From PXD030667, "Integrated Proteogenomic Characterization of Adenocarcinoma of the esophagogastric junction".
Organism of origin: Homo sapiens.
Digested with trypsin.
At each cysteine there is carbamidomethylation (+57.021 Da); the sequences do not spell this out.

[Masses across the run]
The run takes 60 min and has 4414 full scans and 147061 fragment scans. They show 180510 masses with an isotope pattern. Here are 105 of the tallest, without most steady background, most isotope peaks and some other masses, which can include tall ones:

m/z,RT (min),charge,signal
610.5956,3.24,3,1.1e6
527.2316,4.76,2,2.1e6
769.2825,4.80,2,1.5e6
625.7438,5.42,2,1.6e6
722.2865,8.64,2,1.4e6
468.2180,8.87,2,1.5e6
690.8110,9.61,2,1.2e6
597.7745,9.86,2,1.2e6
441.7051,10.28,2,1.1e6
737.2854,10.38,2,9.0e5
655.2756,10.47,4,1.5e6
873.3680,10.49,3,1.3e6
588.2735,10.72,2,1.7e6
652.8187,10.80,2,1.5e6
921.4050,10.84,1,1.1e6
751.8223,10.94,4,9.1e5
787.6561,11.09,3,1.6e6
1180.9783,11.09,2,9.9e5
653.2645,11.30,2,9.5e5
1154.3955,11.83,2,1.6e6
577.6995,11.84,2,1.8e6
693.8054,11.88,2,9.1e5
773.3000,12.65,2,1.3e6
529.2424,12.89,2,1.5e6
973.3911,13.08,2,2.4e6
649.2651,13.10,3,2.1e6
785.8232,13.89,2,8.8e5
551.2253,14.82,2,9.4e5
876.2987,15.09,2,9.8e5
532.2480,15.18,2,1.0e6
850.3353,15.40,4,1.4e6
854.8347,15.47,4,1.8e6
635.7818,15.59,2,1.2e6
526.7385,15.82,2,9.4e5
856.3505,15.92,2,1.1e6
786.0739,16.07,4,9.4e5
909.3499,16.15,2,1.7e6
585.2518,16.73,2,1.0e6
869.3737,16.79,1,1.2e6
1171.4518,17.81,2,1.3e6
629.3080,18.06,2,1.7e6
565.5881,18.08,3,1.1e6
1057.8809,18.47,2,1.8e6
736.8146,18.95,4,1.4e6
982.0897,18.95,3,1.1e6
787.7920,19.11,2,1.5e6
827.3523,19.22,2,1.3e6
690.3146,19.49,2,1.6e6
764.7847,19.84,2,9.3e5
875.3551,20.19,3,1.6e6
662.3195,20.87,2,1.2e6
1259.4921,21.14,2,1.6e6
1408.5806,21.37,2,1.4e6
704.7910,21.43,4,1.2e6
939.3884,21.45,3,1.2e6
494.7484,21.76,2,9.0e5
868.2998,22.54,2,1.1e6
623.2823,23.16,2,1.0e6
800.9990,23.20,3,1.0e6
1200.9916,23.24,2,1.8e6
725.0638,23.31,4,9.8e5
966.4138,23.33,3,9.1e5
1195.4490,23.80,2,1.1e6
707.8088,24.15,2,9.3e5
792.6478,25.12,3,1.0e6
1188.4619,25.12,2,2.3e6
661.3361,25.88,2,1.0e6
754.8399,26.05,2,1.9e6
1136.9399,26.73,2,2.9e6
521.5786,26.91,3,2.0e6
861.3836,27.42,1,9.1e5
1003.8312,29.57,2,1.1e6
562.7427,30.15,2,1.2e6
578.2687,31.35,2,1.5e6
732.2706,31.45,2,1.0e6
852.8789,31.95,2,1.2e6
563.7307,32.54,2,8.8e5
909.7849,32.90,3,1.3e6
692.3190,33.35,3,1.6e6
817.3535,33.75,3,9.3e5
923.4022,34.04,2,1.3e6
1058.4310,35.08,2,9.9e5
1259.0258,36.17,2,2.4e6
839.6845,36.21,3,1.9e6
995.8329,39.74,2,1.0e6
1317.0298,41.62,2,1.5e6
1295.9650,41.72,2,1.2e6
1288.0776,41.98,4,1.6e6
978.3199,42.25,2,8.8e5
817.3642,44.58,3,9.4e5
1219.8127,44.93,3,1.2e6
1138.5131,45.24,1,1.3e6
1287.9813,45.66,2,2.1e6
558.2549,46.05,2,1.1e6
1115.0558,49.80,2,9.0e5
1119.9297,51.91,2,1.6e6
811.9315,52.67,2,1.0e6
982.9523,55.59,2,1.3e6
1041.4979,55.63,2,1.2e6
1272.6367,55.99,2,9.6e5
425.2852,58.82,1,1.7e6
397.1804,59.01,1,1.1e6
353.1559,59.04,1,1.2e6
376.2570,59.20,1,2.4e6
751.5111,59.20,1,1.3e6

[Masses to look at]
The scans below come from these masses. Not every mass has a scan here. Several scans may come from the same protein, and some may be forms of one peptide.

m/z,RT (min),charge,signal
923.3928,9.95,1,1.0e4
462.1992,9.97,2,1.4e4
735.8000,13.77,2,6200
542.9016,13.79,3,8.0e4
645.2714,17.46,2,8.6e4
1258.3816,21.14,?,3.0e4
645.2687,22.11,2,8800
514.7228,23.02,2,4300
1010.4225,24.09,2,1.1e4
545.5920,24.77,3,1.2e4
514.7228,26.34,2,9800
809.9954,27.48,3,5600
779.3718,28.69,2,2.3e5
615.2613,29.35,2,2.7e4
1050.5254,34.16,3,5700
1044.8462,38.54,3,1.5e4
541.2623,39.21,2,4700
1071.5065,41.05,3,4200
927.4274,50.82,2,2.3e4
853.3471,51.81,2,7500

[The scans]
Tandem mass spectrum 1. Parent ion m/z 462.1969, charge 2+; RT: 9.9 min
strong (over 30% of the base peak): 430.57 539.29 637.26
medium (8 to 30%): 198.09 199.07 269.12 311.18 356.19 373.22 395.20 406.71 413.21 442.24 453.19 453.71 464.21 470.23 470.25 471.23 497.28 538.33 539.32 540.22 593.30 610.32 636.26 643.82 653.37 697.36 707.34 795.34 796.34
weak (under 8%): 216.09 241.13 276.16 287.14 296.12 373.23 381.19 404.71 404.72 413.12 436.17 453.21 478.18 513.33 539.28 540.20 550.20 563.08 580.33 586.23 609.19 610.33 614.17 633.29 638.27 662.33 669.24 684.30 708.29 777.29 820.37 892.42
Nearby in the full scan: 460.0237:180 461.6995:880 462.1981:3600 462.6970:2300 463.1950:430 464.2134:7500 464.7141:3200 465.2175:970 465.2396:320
Peak assignments: {"373.22": "y3", "540.22": "y4", "637.26": "y5", "795.34": "y7", "287.14": "b3", "356.19": "y3-NH3", "442.24": "y4-H3PO4", "539.29": "y5-H3PO4", "610.33": "y6-H3PO4", "697.36": "y7-H3PO4", "198.09": "b2-H2O", "199.07": "b2-NH3", "269.12": "b3-H2O", "453.21": "b5-H3PO4", "413.21": "prec-H3PO4²⁺", "453.19": "prec-H2O²⁺"}
Match: QSAPS(ph)PTR
Est. probability: 98%
Source protein: Rap guanine nucleotide exchange factor 1 (RAPGEF1, Q13905)

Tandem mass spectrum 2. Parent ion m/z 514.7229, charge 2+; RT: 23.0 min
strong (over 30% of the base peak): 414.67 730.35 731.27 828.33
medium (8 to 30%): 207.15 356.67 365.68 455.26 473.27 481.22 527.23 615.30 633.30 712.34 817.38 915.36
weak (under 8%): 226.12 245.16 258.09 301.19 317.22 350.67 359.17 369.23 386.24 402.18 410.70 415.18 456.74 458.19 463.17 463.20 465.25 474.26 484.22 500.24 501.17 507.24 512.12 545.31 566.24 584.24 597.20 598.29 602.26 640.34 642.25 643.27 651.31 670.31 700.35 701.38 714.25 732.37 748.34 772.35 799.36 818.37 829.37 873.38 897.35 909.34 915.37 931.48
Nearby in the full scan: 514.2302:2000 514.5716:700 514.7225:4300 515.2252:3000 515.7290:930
Peak assignments: {"317.22": "y3", "484.22": "y4", "731.27": "y6", "828.33": "y7", "414.67": "y7²⁺", "915.36": "y8", "458.19": "y8²⁺", "386.24": "y4-H3PO4", "473.27": "y5-H3PO4", "633.30": "y6-H3PO4", "714.25": "y6-NH3", "730.35": "y7-H3PO4", "365.68": "y7-H3PO4²⁺", "817.38": "y8-H3PO4", "897.35": "y8-H2O", "527.23": "b5-H2O", "512.12": "int(PCSS(ph))"}
Match: LSPCSS(ph)IGK
Est. probability: 90%
Other possibilities: LSPCS(ph)SIGK [10%]
The fragments leave the site open.
Source protein: Rap guanine nucleotide exchange factor 1 (RAPGEF1, Q13905)

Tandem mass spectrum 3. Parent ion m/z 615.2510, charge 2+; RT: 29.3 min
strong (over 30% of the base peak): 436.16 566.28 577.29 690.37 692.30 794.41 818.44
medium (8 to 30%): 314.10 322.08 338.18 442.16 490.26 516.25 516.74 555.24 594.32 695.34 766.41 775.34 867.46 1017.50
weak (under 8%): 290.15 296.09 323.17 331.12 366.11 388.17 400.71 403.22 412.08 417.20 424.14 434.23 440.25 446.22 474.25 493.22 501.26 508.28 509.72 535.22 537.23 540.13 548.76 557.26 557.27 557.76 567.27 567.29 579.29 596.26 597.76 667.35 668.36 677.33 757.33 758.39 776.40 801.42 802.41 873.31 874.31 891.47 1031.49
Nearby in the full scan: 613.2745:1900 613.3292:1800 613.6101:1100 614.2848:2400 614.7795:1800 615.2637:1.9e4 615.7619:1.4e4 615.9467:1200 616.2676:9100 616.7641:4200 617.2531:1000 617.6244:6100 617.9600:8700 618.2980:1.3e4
Peak assignments: {"290.15": "y2", "403.22": "y3", "490.26": "y4", "577.29": "y5", "690.37": "y6", "818.44": "y7", "474.25": "y8²⁺", "412.08": "b3", "540.13": "b4", "801.42": "y7-NH3", "400.71": "y7-H2O²⁺", "314.10": "b3-H3PO4", "442.16": "b4-H3PO4", "555.24": "b5-H3PO4", "566.28": "prec-H3PO4²⁺"}
Match: S(ph)DEQLSSLDR
Est. probability: 99%
Source protein: Rap guanine nucleotide exchange factor 1 (RAPGEF1, Q13905)

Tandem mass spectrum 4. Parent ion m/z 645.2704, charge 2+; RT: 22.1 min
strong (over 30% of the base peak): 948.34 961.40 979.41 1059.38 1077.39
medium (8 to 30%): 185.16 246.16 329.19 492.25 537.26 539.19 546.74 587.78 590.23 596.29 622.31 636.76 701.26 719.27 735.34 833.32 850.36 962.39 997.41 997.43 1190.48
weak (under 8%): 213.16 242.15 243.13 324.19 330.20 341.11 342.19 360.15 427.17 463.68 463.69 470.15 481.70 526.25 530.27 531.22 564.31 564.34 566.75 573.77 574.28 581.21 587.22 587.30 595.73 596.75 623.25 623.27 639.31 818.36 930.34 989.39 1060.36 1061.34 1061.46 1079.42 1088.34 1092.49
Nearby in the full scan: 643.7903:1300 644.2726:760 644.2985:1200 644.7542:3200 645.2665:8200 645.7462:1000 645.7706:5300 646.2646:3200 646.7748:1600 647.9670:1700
Peak assignments: {"246.16": "y2", "427.17": "y3", "590.23": "y4", "719.27": "y5", "360.15": "y5²⁺", "833.32": "y6", "948.34": "y7", "1077.39": "y8", "539.19": "y8²⁺", "1190.48": "y9", "595.73": "y9²⁺", "213.16": "b2", "492.25": "y4-H3PO4", "701.26": "y5-H2O", "735.34": "y6-H3PO4", "850.36": "y7-H3PO4", "930.34": "y7-H2O", "979.41": "y8-H3PO4", "1059.38": "y8-H2O", "1060.36": "y8-NH3", "1092.49": "y9-H3PO4", "587.22": "y9-NH3²⁺", "324.19": "b3-H2O", "185.16": "a2", "596.29": "prec-H3PO4²⁺", "636.76": "prec-NH3²⁺"}
Match: VIEDNEYT(ph)AR
Est. probability: 99%
Source protein: Tyrosine-protein kinase Lyn (LYN, P07948) (or a close relative)

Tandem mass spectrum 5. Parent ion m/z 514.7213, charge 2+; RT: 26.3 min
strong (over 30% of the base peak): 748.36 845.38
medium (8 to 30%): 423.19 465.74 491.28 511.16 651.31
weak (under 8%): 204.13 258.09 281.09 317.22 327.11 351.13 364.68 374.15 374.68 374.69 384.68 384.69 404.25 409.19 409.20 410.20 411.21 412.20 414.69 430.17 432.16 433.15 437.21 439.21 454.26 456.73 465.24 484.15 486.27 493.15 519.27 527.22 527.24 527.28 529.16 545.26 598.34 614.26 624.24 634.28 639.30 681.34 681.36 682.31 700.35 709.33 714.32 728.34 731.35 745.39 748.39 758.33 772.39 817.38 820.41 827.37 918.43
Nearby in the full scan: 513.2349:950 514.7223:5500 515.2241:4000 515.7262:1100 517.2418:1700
Peak assignments: {"204.13": "y2", "317.22": "y3", "404.25": "y4", "491.28": "y5", "651.31": "y6", "748.36": "y7", "374.68": "y7²⁺", "281.09": "b2", "634.28": "y6-NH3", "817.38": "y8-H3PO4", "409.19": "y8-H3PO4²⁺", "527.22": "b5-H3PO4", "614.26": "b6-H3PO4", "465.74": "prec-H3PO4²⁺", "432.16": "int(PCSS)"}
Match: LS(ph)PCSSIGK
Est. probability: 99%
Source protein: Rap guanine nucleotide exchange factor 1 (RAPGEF1, Q13905)

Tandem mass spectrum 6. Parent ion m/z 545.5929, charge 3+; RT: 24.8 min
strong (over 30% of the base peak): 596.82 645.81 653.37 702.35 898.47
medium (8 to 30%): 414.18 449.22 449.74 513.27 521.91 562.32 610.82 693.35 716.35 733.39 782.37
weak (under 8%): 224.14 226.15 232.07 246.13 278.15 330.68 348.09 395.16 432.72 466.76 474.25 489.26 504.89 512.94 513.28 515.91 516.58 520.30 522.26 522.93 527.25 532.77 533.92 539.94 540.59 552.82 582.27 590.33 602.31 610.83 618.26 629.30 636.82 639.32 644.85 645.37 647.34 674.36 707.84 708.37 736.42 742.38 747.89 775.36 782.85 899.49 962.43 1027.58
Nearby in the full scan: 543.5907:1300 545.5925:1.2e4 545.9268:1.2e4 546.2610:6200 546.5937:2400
Peak assignments: {"898.47": "y7", "449.74": "y7²⁺", "562.32": "y9²⁺", "645.81": "y10²⁺", "702.35": "y11²⁺", "782.37": "y12²⁺", "521.91": "y12³⁺", "232.07": "b2", "962.43": "b8", "596.82": "y10-H3PO4²⁺", "636.82": "y10-H2O²⁺", "653.37": "y11-H3PO4²⁺", "693.35": "y11-H2O²⁺", "733.39": "y12-H3PO4²⁺", "414.18": "b4-H3PO4", "639.32": "b6-H3PO4", "432.72": "b8-H3PO4²⁺", "512.94": "prec-H3PO4³⁺"}
Match: ACIS(ph)PKPQKPWDK
Est. probability: 99%
Source protein: Tyrosine-protein kinase Lyn (LYN, P07948)

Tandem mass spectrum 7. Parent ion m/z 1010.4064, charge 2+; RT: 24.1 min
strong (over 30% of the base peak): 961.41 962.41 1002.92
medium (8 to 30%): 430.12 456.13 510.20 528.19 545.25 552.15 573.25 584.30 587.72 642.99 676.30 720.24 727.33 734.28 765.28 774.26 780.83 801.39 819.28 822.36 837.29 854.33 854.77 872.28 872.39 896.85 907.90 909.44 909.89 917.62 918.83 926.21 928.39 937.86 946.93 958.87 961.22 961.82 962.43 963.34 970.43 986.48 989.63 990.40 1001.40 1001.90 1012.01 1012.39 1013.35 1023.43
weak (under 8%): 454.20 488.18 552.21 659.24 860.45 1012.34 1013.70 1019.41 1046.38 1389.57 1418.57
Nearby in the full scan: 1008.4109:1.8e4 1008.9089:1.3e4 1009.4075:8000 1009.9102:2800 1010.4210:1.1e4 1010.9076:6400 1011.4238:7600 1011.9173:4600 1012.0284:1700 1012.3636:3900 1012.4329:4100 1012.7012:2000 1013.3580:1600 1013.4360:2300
Peak assignments: {"774.26": "y6", "780.83": "y13²⁺", "573.25": "b5", "545.25": "a5", "961.41": "prec-H3PO4²⁺", "1001.40": "prec-H2O²⁺", "1001.90": "prec-NH3²⁺"}
Match: SDEQLSSLDRDS(ph)GQCSR
Est. probability: 35%
Other possibilities: SDEQLSSLDRDSGQCS(ph)R [20%]
The fragments leave the site open.
Source protein: Rap guanine nucleotide exchange factor 1 (RAPGEF1, Q13905), if the peptide is right

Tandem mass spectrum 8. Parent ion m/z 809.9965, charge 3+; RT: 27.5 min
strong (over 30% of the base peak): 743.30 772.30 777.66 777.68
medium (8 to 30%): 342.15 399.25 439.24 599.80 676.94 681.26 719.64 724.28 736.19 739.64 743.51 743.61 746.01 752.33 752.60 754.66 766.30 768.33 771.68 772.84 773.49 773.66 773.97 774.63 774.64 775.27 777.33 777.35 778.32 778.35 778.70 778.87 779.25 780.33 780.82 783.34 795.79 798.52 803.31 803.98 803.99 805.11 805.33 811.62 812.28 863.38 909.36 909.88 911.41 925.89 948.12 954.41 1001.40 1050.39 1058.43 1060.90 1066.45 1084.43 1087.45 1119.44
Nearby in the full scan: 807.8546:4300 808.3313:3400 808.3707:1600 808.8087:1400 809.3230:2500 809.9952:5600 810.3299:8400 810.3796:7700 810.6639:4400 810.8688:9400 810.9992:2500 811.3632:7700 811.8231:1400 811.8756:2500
Peak assignments: {"724.28": "y12²⁺", "780.82": "y13²⁺", "909.36": "y15²⁺", "1050.39": "y17²⁺", "743.30": "y18³⁺", "772.30": "y13-NH3²⁺", "1001.40": "y17-H3PO4²⁺", "778.87": "b14-H3PO4²⁺", "777.35": "prec-H3PO4³⁺", "803.99": "prec-H2O³⁺"}
Match: LSKS(ph)DEQLSSLDRDS(ph)GQCSR
Est. probability: 30%
Other possibilities: LSKS(ph)DEQLSSLDRDSGQCS(ph)R [20%]; LSKS(ph)DEQLS(ph)SLDRDSGQCSR [20%]; LSKS(ph)DEQLSS(ph)LDRDSGQCSR [15%]
The fragments leave the site open.
Source protein: Rap guanine nucleotide exchange factor 1 (RAPGEF1, Q13905)

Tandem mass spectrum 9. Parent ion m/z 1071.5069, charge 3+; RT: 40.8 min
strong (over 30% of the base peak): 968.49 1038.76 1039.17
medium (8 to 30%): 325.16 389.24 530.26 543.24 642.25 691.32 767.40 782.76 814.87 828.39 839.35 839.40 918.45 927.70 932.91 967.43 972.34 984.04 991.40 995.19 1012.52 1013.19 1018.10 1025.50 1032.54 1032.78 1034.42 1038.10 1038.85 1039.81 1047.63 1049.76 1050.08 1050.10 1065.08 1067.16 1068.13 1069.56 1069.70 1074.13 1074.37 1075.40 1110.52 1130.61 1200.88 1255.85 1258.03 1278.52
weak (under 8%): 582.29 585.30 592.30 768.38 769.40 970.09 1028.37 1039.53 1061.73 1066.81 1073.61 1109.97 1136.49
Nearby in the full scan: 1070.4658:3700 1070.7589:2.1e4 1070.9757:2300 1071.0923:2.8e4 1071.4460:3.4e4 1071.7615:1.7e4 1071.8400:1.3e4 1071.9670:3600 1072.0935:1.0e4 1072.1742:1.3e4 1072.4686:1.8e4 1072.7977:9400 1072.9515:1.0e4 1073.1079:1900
Peak assignments: {"592.30": "y11²⁺", "325.16": "b3", "1278.52": "b11", "1038.85": "prec-H3PO4³⁺"}
Match: (pyro)-QGRPS(ph)PTS(ph)PVKPSSPASKPDGPAELPLTDR
Est. probability: 30%
Other possibilities: (pyro)-QGRPSPT(ph)S(ph)PVKPSSPASKPDGPAELPLTDR [5%]
The fragments leave the site open.
Source protein: Rap guanine nucleotide exchange factor 1 (RAPGEF1, Q13905), if the peptide is right

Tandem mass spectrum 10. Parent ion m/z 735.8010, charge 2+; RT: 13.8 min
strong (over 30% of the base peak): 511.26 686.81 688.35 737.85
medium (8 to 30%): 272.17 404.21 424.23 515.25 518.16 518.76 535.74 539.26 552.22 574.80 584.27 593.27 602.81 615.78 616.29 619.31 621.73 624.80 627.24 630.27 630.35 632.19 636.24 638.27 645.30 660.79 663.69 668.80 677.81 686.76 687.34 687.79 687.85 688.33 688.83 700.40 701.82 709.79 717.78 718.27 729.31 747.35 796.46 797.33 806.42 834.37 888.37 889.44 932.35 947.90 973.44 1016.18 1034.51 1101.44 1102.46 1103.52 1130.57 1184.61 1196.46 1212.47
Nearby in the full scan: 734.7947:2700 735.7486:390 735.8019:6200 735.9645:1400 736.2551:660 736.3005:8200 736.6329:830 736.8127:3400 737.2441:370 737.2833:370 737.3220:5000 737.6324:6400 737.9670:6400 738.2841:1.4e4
Peak assignments: {"272.17": "y2", "932.35": "y8", "539.26": "b6", "747.35": "y7-H3PO4", "834.37": "y8-H3PO4", "627.24": "y12-NH3²⁺", "630.27": "y13-H3PO4²⁺", "1101.44": "b12-H3PO4", "511.26": "a6", "686.81": "prec-H3PO4²⁺"}
Match: LSGGSHSYGGES(ph)PR
Est. probability: 85%
Source protein: Rap guanine nucleotide exchange factor 1 (RAPGEF1, Q13905)

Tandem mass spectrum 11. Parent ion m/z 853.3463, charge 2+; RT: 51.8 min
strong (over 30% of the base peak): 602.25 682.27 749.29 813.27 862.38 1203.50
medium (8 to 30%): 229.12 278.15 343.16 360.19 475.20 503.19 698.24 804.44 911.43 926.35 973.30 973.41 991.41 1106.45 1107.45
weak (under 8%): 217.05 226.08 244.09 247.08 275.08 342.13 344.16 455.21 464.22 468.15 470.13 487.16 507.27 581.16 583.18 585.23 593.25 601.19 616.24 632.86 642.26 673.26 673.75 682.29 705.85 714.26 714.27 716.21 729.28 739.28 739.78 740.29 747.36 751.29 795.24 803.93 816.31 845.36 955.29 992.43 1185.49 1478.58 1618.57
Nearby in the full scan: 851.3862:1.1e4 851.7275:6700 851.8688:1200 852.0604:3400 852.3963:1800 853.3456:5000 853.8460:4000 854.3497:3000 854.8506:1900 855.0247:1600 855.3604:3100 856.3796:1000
Peak assignments: {"278.15": "y2", "749.29": "y5", "862.38": "y6", "991.41": "y7", "1106.45": "y8", "1203.50": "y9", "602.25": "y9²⁺", "682.27": "y10²⁺", "739.28": "y11²⁺", "229.12": "b2", "343.16": "b3", "503.19": "b4", "845.36": "y6-NH3", "973.41": "y7-H2O", "1185.49": "y9-H2O", "593.25": "y9-H2O²⁺", "673.26": "y10-H2O²⁺", "673.75": "y10-NH3²⁺", "698.24": "b6-NH3", "475.20": "a4", "247.08": "int(NC-CO)", "275.08": "int(NC)", "342.13": "int(PDE)", "455.21": "int(PDEL)", "487.16": "int(NCPD)", "585.23": "int(LY(ph)DI)", "601.19": "int(DELY(ph))", "813.27": "int(PDELY(ph)D)", "739.78": "y11²⁺ M+1", "740.29": "y11²⁺ M+2", "1107.45": "y8 M+1"}
Match: VENCPDELY(ph)DIMK
Est. probability: 99%
Source protein: Tyrosine-protein kinase Lyn (LYN, P07948)

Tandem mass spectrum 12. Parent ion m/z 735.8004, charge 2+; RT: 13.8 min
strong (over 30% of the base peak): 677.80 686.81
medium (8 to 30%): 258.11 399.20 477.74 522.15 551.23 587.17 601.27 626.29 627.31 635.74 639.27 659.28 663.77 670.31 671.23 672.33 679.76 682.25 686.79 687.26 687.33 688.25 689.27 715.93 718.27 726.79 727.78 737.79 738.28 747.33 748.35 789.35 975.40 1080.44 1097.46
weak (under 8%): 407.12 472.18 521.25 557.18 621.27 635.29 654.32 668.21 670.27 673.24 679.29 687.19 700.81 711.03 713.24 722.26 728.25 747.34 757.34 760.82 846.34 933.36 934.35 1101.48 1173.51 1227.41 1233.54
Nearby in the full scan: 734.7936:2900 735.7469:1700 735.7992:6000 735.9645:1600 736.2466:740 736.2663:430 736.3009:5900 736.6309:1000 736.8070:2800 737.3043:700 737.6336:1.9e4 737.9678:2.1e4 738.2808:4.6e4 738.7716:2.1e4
Peak assignments: {"682.25": "y6", "635.74": "y12²⁺", "626.29": "b7", "789.35": "b8", "747.34": "y7-H3PO4", "670.27": "y13-H2O²⁺", "521.25": "b6-H2O", "1101.48": "b12-H3PO4", "551.23": "b12-H3PO4²⁺", "686.81": "prec-H3PO4²⁺", "726.79": "prec-H2O²⁺"}
Match: LSGGSHSYGGES(ph)PR
Est. probability: 90%
Source protein: Rap guanine nucleotide exchange factor 1 (RAPGEF1, Q13905)

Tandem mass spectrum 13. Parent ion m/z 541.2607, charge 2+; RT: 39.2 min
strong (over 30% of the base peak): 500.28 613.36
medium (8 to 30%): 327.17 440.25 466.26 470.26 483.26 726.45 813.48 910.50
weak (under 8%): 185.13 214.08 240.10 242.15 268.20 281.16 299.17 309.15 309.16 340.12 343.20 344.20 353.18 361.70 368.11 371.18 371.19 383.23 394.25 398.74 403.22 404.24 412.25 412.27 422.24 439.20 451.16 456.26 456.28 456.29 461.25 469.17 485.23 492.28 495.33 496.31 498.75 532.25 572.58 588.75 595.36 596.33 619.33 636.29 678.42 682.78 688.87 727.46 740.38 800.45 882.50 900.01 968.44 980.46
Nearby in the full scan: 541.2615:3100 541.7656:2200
Peak assignments: {"403.22": "y3", "500.28": "y4", "613.36": "y5", "726.45": "y6", "813.48": "y7", "469.17": "b4", "595.36": "y5-H2O", "882.50": "y8-H3PO4", "371.19": "b4-H3PO4", "451.16": "b4-H2O", "492.28": "prec-H3PO4²⁺", "532.25": "prec-H2O²⁺"}
Match: TS(ph)SIIPVER
Est. probability: 85%
Other possibilities: T(ph)SSIIPVER [15%]
The fragments leave the site open.
Source protein: Receptor-type tyrosine-protein phosphatase zeta (PTPRZ1, P23471)

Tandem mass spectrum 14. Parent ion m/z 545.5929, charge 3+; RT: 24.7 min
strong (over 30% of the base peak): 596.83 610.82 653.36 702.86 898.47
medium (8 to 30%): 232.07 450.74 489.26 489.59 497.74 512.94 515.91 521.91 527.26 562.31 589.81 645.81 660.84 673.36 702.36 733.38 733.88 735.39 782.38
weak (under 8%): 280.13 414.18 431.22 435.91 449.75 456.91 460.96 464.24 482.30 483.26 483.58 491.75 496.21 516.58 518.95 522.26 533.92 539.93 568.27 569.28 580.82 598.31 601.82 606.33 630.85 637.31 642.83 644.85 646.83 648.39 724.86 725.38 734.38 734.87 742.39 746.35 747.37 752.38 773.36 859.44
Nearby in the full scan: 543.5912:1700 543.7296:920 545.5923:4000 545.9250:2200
The same precursor as scan 6 and at about the same time. Recurring here: that scan's b2, y7, y9²⁺, y10²⁺, y11²⁺ and y12²⁺.
Peak assignments: {"673.36": "y5", "898.47": "y7", "562.31": "y9²⁺", "645.81": "y10²⁺", "702.36": "y11²⁺", "782.38": "y12²⁺", "232.07": "b2", "527.26": "y4-H2O", "596.83": "y10-H3PO4²⁺", "653.36": "y11-H3PO4²⁺", "733.38": "y12-H3PO4²⁺", "773.36": "y12-H2O²⁺", "414.18": "b4-H3PO4", "512.94": "prec-H3PO4³⁺", "482.30": "int(KPQK)", "702.86": "y11²⁺ M+1"}
Match: ACIS(ph)PKPQKPWDK
Est. probability: 99%
Source protein: Tyrosine-protein kinase Lyn (LYN, P07948)

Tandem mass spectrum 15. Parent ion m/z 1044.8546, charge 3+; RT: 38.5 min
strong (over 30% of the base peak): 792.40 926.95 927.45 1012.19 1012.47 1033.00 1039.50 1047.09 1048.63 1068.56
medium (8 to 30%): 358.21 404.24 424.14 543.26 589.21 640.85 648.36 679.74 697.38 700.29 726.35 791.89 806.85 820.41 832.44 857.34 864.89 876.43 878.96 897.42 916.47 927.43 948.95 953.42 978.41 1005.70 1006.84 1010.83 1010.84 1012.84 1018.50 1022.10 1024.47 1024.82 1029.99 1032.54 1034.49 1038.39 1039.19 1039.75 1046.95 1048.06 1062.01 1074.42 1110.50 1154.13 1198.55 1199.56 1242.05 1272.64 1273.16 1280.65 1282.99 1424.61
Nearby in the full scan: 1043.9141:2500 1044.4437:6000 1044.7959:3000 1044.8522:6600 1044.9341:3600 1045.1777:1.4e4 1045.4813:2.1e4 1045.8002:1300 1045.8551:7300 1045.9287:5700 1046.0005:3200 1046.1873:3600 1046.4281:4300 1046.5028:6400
Peak assignments: {"1068.56": "y10", "1280.65": "y12", "832.44": "y16²⁺", "589.21": "b5", "1198.55": "b11", "926.95": "b18²⁺", "1033.00": "b20²⁺", "697.38": "y6-NH3", "726.35": "b14-H2O²⁺", "1024.47": "b20-NH3²⁺", "1012.19": "prec-H3PO4³⁺", "1039.19": "prec-NH3³⁺", "927.45": "b18²⁺ M+1", "1199.56": "b11 M+1"}
Match: (pyro)-QGRPS(ph)PTSPVKPSSPASKPDGPAELPLTDR
Est. probability: 50%
Other possibilities: (pyro)-QGRPSPTS(ph)PVKPSSPASKPDGPAELPLTDR [5%]
The fragments leave the site open.
Source protein: Rap guanine nucleotide exchange factor 1 (RAPGEF1, Q13905), if the peptide is right

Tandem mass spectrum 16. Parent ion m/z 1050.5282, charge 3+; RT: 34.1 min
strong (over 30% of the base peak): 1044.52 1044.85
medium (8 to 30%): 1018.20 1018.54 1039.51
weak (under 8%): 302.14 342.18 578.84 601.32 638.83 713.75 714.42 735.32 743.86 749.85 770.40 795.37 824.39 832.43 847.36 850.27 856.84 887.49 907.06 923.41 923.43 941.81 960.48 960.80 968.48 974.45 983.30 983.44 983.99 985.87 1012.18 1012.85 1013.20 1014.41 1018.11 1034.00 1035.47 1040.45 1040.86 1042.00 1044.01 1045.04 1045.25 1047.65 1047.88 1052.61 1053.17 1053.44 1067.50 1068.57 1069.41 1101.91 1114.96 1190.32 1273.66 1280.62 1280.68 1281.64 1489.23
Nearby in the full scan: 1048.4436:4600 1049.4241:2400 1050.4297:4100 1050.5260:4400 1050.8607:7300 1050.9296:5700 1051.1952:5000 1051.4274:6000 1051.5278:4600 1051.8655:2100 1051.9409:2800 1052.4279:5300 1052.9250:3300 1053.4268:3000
Peak assignments: {"601.32": "y5", "714.42": "y6", "1068.57": "y10", "832.43": "y16²⁺", "743.86": "b14²⁺", "983.99": "b19²⁺", "1044.52": "prec-H2O³⁺", "1044.85": "prec-NH3³⁺"}
Match: QGRPS(ph)PTSPVKPSSPASKPDGPAELPLTDR
Est. probability: 20%
Other possibilities: QGRPSPTSPVKPSS(ph)PASKPDGPAELPLTDR [15%]; QGRPSPTS(ph)PVKPSSPASKPDGPAELPLTDR [15%]
The fragments leave the site open.
Source protein: Rap guanine nucleotide exchange factor 1 (RAPGEF1, Q13905), if the peptide is right

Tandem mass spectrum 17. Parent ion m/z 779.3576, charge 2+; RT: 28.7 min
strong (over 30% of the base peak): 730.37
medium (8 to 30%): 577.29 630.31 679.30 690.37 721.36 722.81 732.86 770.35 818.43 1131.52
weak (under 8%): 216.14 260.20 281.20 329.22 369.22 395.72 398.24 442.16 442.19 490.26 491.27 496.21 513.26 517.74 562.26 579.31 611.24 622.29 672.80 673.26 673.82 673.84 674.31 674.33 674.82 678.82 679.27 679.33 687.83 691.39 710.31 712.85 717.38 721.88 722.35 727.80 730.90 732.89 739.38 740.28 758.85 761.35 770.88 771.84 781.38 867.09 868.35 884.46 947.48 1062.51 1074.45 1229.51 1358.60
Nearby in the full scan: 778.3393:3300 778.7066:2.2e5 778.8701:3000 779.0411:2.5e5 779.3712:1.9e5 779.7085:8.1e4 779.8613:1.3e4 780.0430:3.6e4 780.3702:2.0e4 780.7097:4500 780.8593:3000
Against scan 3, this peptide measures about 328.21 Da heavier. Shared peaks include that scan's y4, y5, y6 and y7. Moved by the same mass: scan 3's b3 to 740.28 (b6 here), b4 to 868.35 (b7 here).
Peak assignments: {"490.26": "y4", "577.29": "y5", "690.37": "y6", "818.43": "y7", "947.48": "y8", "1062.51": "y9", "1229.51": "y10", "679.30": "y11²⁺", "722.81": "y12²⁺", "329.22": "b3", "496.21": "b4", "611.24": "b5", "740.28": "b6", "868.35": "b7", "1131.52": "y10-H3PO4", "630.31": "y11-H3PO4²⁺", "673.82": "y12-H3PO4²⁺", "398.24": "b4-H3PO4", "513.26": "b5-H3PO4", "730.37": "prec-H3PO4²⁺", "770.35": "prec-H2O²⁺", "674.33": "y12-H3PO4²⁺ M+1"}
Match: LSKS(ph)DEQLSSLDR
Est. probability: 99%
Source protein: Rap guanine nucleotide exchange factor 1 (RAPGEF1, Q13905)

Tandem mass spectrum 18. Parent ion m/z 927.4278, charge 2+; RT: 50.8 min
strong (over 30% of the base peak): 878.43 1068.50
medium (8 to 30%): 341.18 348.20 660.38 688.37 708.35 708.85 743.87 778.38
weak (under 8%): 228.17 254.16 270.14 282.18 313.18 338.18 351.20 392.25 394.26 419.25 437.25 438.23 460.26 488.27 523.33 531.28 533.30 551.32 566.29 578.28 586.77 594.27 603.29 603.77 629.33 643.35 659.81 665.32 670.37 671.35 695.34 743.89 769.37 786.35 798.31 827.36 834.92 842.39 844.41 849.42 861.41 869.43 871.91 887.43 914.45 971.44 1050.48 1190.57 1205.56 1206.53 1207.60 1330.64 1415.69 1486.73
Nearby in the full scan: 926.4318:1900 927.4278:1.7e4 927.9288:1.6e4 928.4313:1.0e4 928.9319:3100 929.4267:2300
Peak assignments: {"338.18": "y2", "437.25": "y3", "566.29": "y4", "695.34": "y5", "842.39": "y6", "971.44": "y7", "1068.50": "y8", "1205.56": "y9", "603.29": "y9²⁺", "659.81": "y10²⁺", "1415.69": "y11", "708.35": "y11²⁺", "1486.73": "y12", "743.87": "y12²⁺", "827.36": "y13²⁺", "786.35": "b7", "1050.48": "y8-H2O", "594.27": "y9-H2O²⁺", "778.38": "y13-H3PO4²⁺", "834.92": "y14-H3PO4²⁺", "270.14": "b3-H3PO4", "341.18": "b4-H3PO4", "438.23": "b5-H3PO4", "551.32": "b6-H3PO4", "688.37": "b7-H3PO4", "914.45": "b9-H3PO4", "531.28": "b10-H3PO4²⁺", "1190.57": "b11-H3PO4", "878.43": "prec-H3PO4²⁺", "282.18": "int(APL)", "348.20": "int(PLH)", "708.85": "y11²⁺ M+1"}
Match: SLS(ph)APLHPEFEEVYR
Est. probability: 99%
Source protein: Coiled-coil domain-containing protein 92 (CCDC92, Q53HC0)

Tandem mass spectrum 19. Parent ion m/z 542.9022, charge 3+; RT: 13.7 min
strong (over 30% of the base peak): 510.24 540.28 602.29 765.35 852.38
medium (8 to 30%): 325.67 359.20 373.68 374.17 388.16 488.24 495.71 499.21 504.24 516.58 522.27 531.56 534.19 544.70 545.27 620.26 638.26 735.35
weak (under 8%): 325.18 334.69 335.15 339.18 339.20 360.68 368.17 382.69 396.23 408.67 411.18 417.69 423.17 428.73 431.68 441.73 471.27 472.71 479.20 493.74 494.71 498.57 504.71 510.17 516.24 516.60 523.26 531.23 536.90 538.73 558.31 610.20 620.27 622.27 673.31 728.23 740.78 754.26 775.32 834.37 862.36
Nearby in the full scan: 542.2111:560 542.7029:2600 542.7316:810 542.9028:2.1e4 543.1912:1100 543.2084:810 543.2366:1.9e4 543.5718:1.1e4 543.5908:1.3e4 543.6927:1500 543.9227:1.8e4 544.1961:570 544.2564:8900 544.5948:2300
Peak assignments: {"359.20": "y3", "488.24": "y4", "545.27": "y5", "602.29": "y6", "765.35": "y7", "852.38": "y8", "538.73": "y10²⁺", "638.26": "b6", "775.32": "b7", "388.16": "b7²⁺", "862.36": "b8", "431.68": "b8²⁺", "834.37": "y8-H2O", "417.69": "y8-H2O²⁺", "396.23": "b4-H3PO4", "540.28": "b6-H3PO4", "620.26": "b6-H2O", "339.18": "b7-H3PO4²⁺", "382.69": "b8-H3PO4²⁺", "423.17": "b8-NH3²⁺", "510.24": "prec-H3PO4³⁺", "536.90": "prec-H2O³⁺"}
Match: RLS(ph)GGSHSYGGESPR
Est. probability: 75%
Other possibilities: RLSGGS(ph)HSYGGESPR [25%]
The fragments leave the site open.
Source protein: Rap guanine nucleotide exchange factor 1 (RAPGEF1, Q13905)

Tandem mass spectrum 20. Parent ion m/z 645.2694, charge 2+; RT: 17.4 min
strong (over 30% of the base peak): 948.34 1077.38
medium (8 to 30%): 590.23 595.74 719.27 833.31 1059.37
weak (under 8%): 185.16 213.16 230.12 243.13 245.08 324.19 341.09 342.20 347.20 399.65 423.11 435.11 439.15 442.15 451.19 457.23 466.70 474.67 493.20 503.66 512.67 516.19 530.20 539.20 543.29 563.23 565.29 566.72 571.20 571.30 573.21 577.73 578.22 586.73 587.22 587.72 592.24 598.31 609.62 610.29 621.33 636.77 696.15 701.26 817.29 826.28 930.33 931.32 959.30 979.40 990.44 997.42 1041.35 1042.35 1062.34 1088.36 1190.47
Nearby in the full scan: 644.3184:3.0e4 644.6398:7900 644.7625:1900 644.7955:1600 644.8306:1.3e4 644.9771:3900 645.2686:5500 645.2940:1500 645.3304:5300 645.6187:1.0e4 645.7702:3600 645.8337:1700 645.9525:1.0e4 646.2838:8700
The same precursor as scan 4, but 5 min earlier. A modification may sit on another residue here, which would move the fragments between the two sites. The peaks in common include scan 4's y4, y5, y6, y7, y8, y8²⁺, y9 and y9²⁺.
Peak assignments: {"347.20": "y3", "590.23": "y4", "719.27": "y5", "833.31": "y6", "948.34": "y7", "474.67": "y7²⁺", "1077.38": "y8", "539.20": "y8²⁺", "1190.47": "y9", "595.74": "y9²⁺", "213.16": "b2", "342.20": "b3", "457.23": "b4", "573.21": "y4-NH3", "701.26": "y5-H2O", "930.33": "y7-H2O", "931.32": "y7-NH3", "1059.37": "y8-H2O", "586.73": "y9-H2O²⁺", "587.22": "y9-NH3²⁺", "324.19": "b3-H2O", "185.16": "a2", "243.13": "int(IE)", "587.72": "y9-NH3²⁺ M+1"}
Match: VIEDNEY(ph)TAR
Est. probability: 99%
Source protein: Tyrosine-protein kinase Lyn (LYN, P07948) (or a close relative)

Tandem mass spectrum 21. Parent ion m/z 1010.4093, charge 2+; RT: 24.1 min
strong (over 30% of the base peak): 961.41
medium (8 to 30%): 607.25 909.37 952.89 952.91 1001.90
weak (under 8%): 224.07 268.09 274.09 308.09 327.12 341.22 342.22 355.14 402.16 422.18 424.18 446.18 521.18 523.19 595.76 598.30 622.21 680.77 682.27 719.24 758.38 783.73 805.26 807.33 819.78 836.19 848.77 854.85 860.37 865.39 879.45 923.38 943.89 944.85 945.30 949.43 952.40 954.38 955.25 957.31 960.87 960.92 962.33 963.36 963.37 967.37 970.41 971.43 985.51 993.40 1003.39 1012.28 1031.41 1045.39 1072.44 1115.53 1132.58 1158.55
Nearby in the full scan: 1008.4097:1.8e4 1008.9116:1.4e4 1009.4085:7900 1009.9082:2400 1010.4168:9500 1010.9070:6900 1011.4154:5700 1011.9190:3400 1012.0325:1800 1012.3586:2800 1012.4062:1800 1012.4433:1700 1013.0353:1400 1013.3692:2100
Peak assignments: {"422.18": "y3", "1045.39": "y8", "523.19": "y8²⁺", "680.77": "y11²⁺", "909.37": "y15²⁺", "860.37": "y15-H3PO4²⁺", "961.41": "prec-H3PO4²⁺", "1001.90": "prec-NH3²⁺"}
Match: SDEQLSSLDRDS(ph)GQCSR
Est. probability: 90%
Source protein: Rap guanine nucleotide exchange factor 1 (RAPGEF1, Q13905)

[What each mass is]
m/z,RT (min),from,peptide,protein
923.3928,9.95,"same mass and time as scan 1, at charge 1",QSAPS(ph)PTR,RAPGEF1
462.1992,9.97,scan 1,QSAPS(ph)PTR,RAPGEF1
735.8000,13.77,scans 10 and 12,LSGGSHSYGGES(ph)PR,RAPGEF1
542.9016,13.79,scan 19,RLS(ph)GGSHSYGGESPR (site uncertain),RAPGEF1
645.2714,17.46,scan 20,VIEDNEY(ph)TAR,LYN (or a close relative)
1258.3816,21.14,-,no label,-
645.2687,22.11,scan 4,VIEDNEYT(ph)AR,LYN (or a close relative)
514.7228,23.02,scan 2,LSPCSS(ph)IGK (site uncertain),RAPGEF1
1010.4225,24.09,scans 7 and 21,SDEQLSSLDRDS(ph)GQCSR,RAPGEF1
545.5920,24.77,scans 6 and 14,ACIS(ph)PKPQKPWDK,LYN
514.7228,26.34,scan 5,LS(ph)PCSSIGK,RAPGEF1
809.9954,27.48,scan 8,LSKS(ph)DEQLSSLDRDS(ph)GQCSR (site uncertain),RAPGEF1
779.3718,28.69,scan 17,LSKS(ph)DEQLSSLDR,RAPGEF1
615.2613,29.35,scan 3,S(ph)DEQLSSLDR,RAPGEF1
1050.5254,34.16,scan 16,QGRPS(ph)PTSPVKPSSPASKPDGPAELPLTDR (only a guess),"RAPGEF1, if the peptide is right"
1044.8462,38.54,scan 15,(pyro)-QGRPS(ph)PTSPVKPSSPASKPDGPAELPLTDR (uncertain),"RAPGEF1, if the peptide is right"
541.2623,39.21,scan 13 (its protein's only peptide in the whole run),TS(ph)SIIPVER (site uncertain),PTPRZ1 (rests on one peptide)
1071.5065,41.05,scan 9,(pyro)-QGRPS(ph)PTS(ph)PVKPSSPASKPDGPAELPLTDR (only a guess),"RAPGEF1, if the peptide is right"
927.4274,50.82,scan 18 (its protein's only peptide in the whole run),SLS(ph)APLHPEFEEVYR,CCDC92 (rests on one peptide)
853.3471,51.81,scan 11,VENCPDELY(ph)DIMK,LYN

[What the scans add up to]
- Scans 1, 2, 3, 5, 8, 10, 12, 17, 19 and 21: 8 peptides of Rap guanine nucleotide exchange factor 1 (RAPGEF1, Q13905). These scans cover residues 292-299 and 333-376 of its 1077 residues. Scans 7, 9, 15 and 16 may belong here too.
- Scans 4, 6, 11, 14 and 20: 3 peptides of Tyrosine-protein kinase Lyn (LYN, P07948). These scans cover residues 225-237, 391-400 and 465-477 of its 512 residues. 1 of the peptides could also come from a close relative.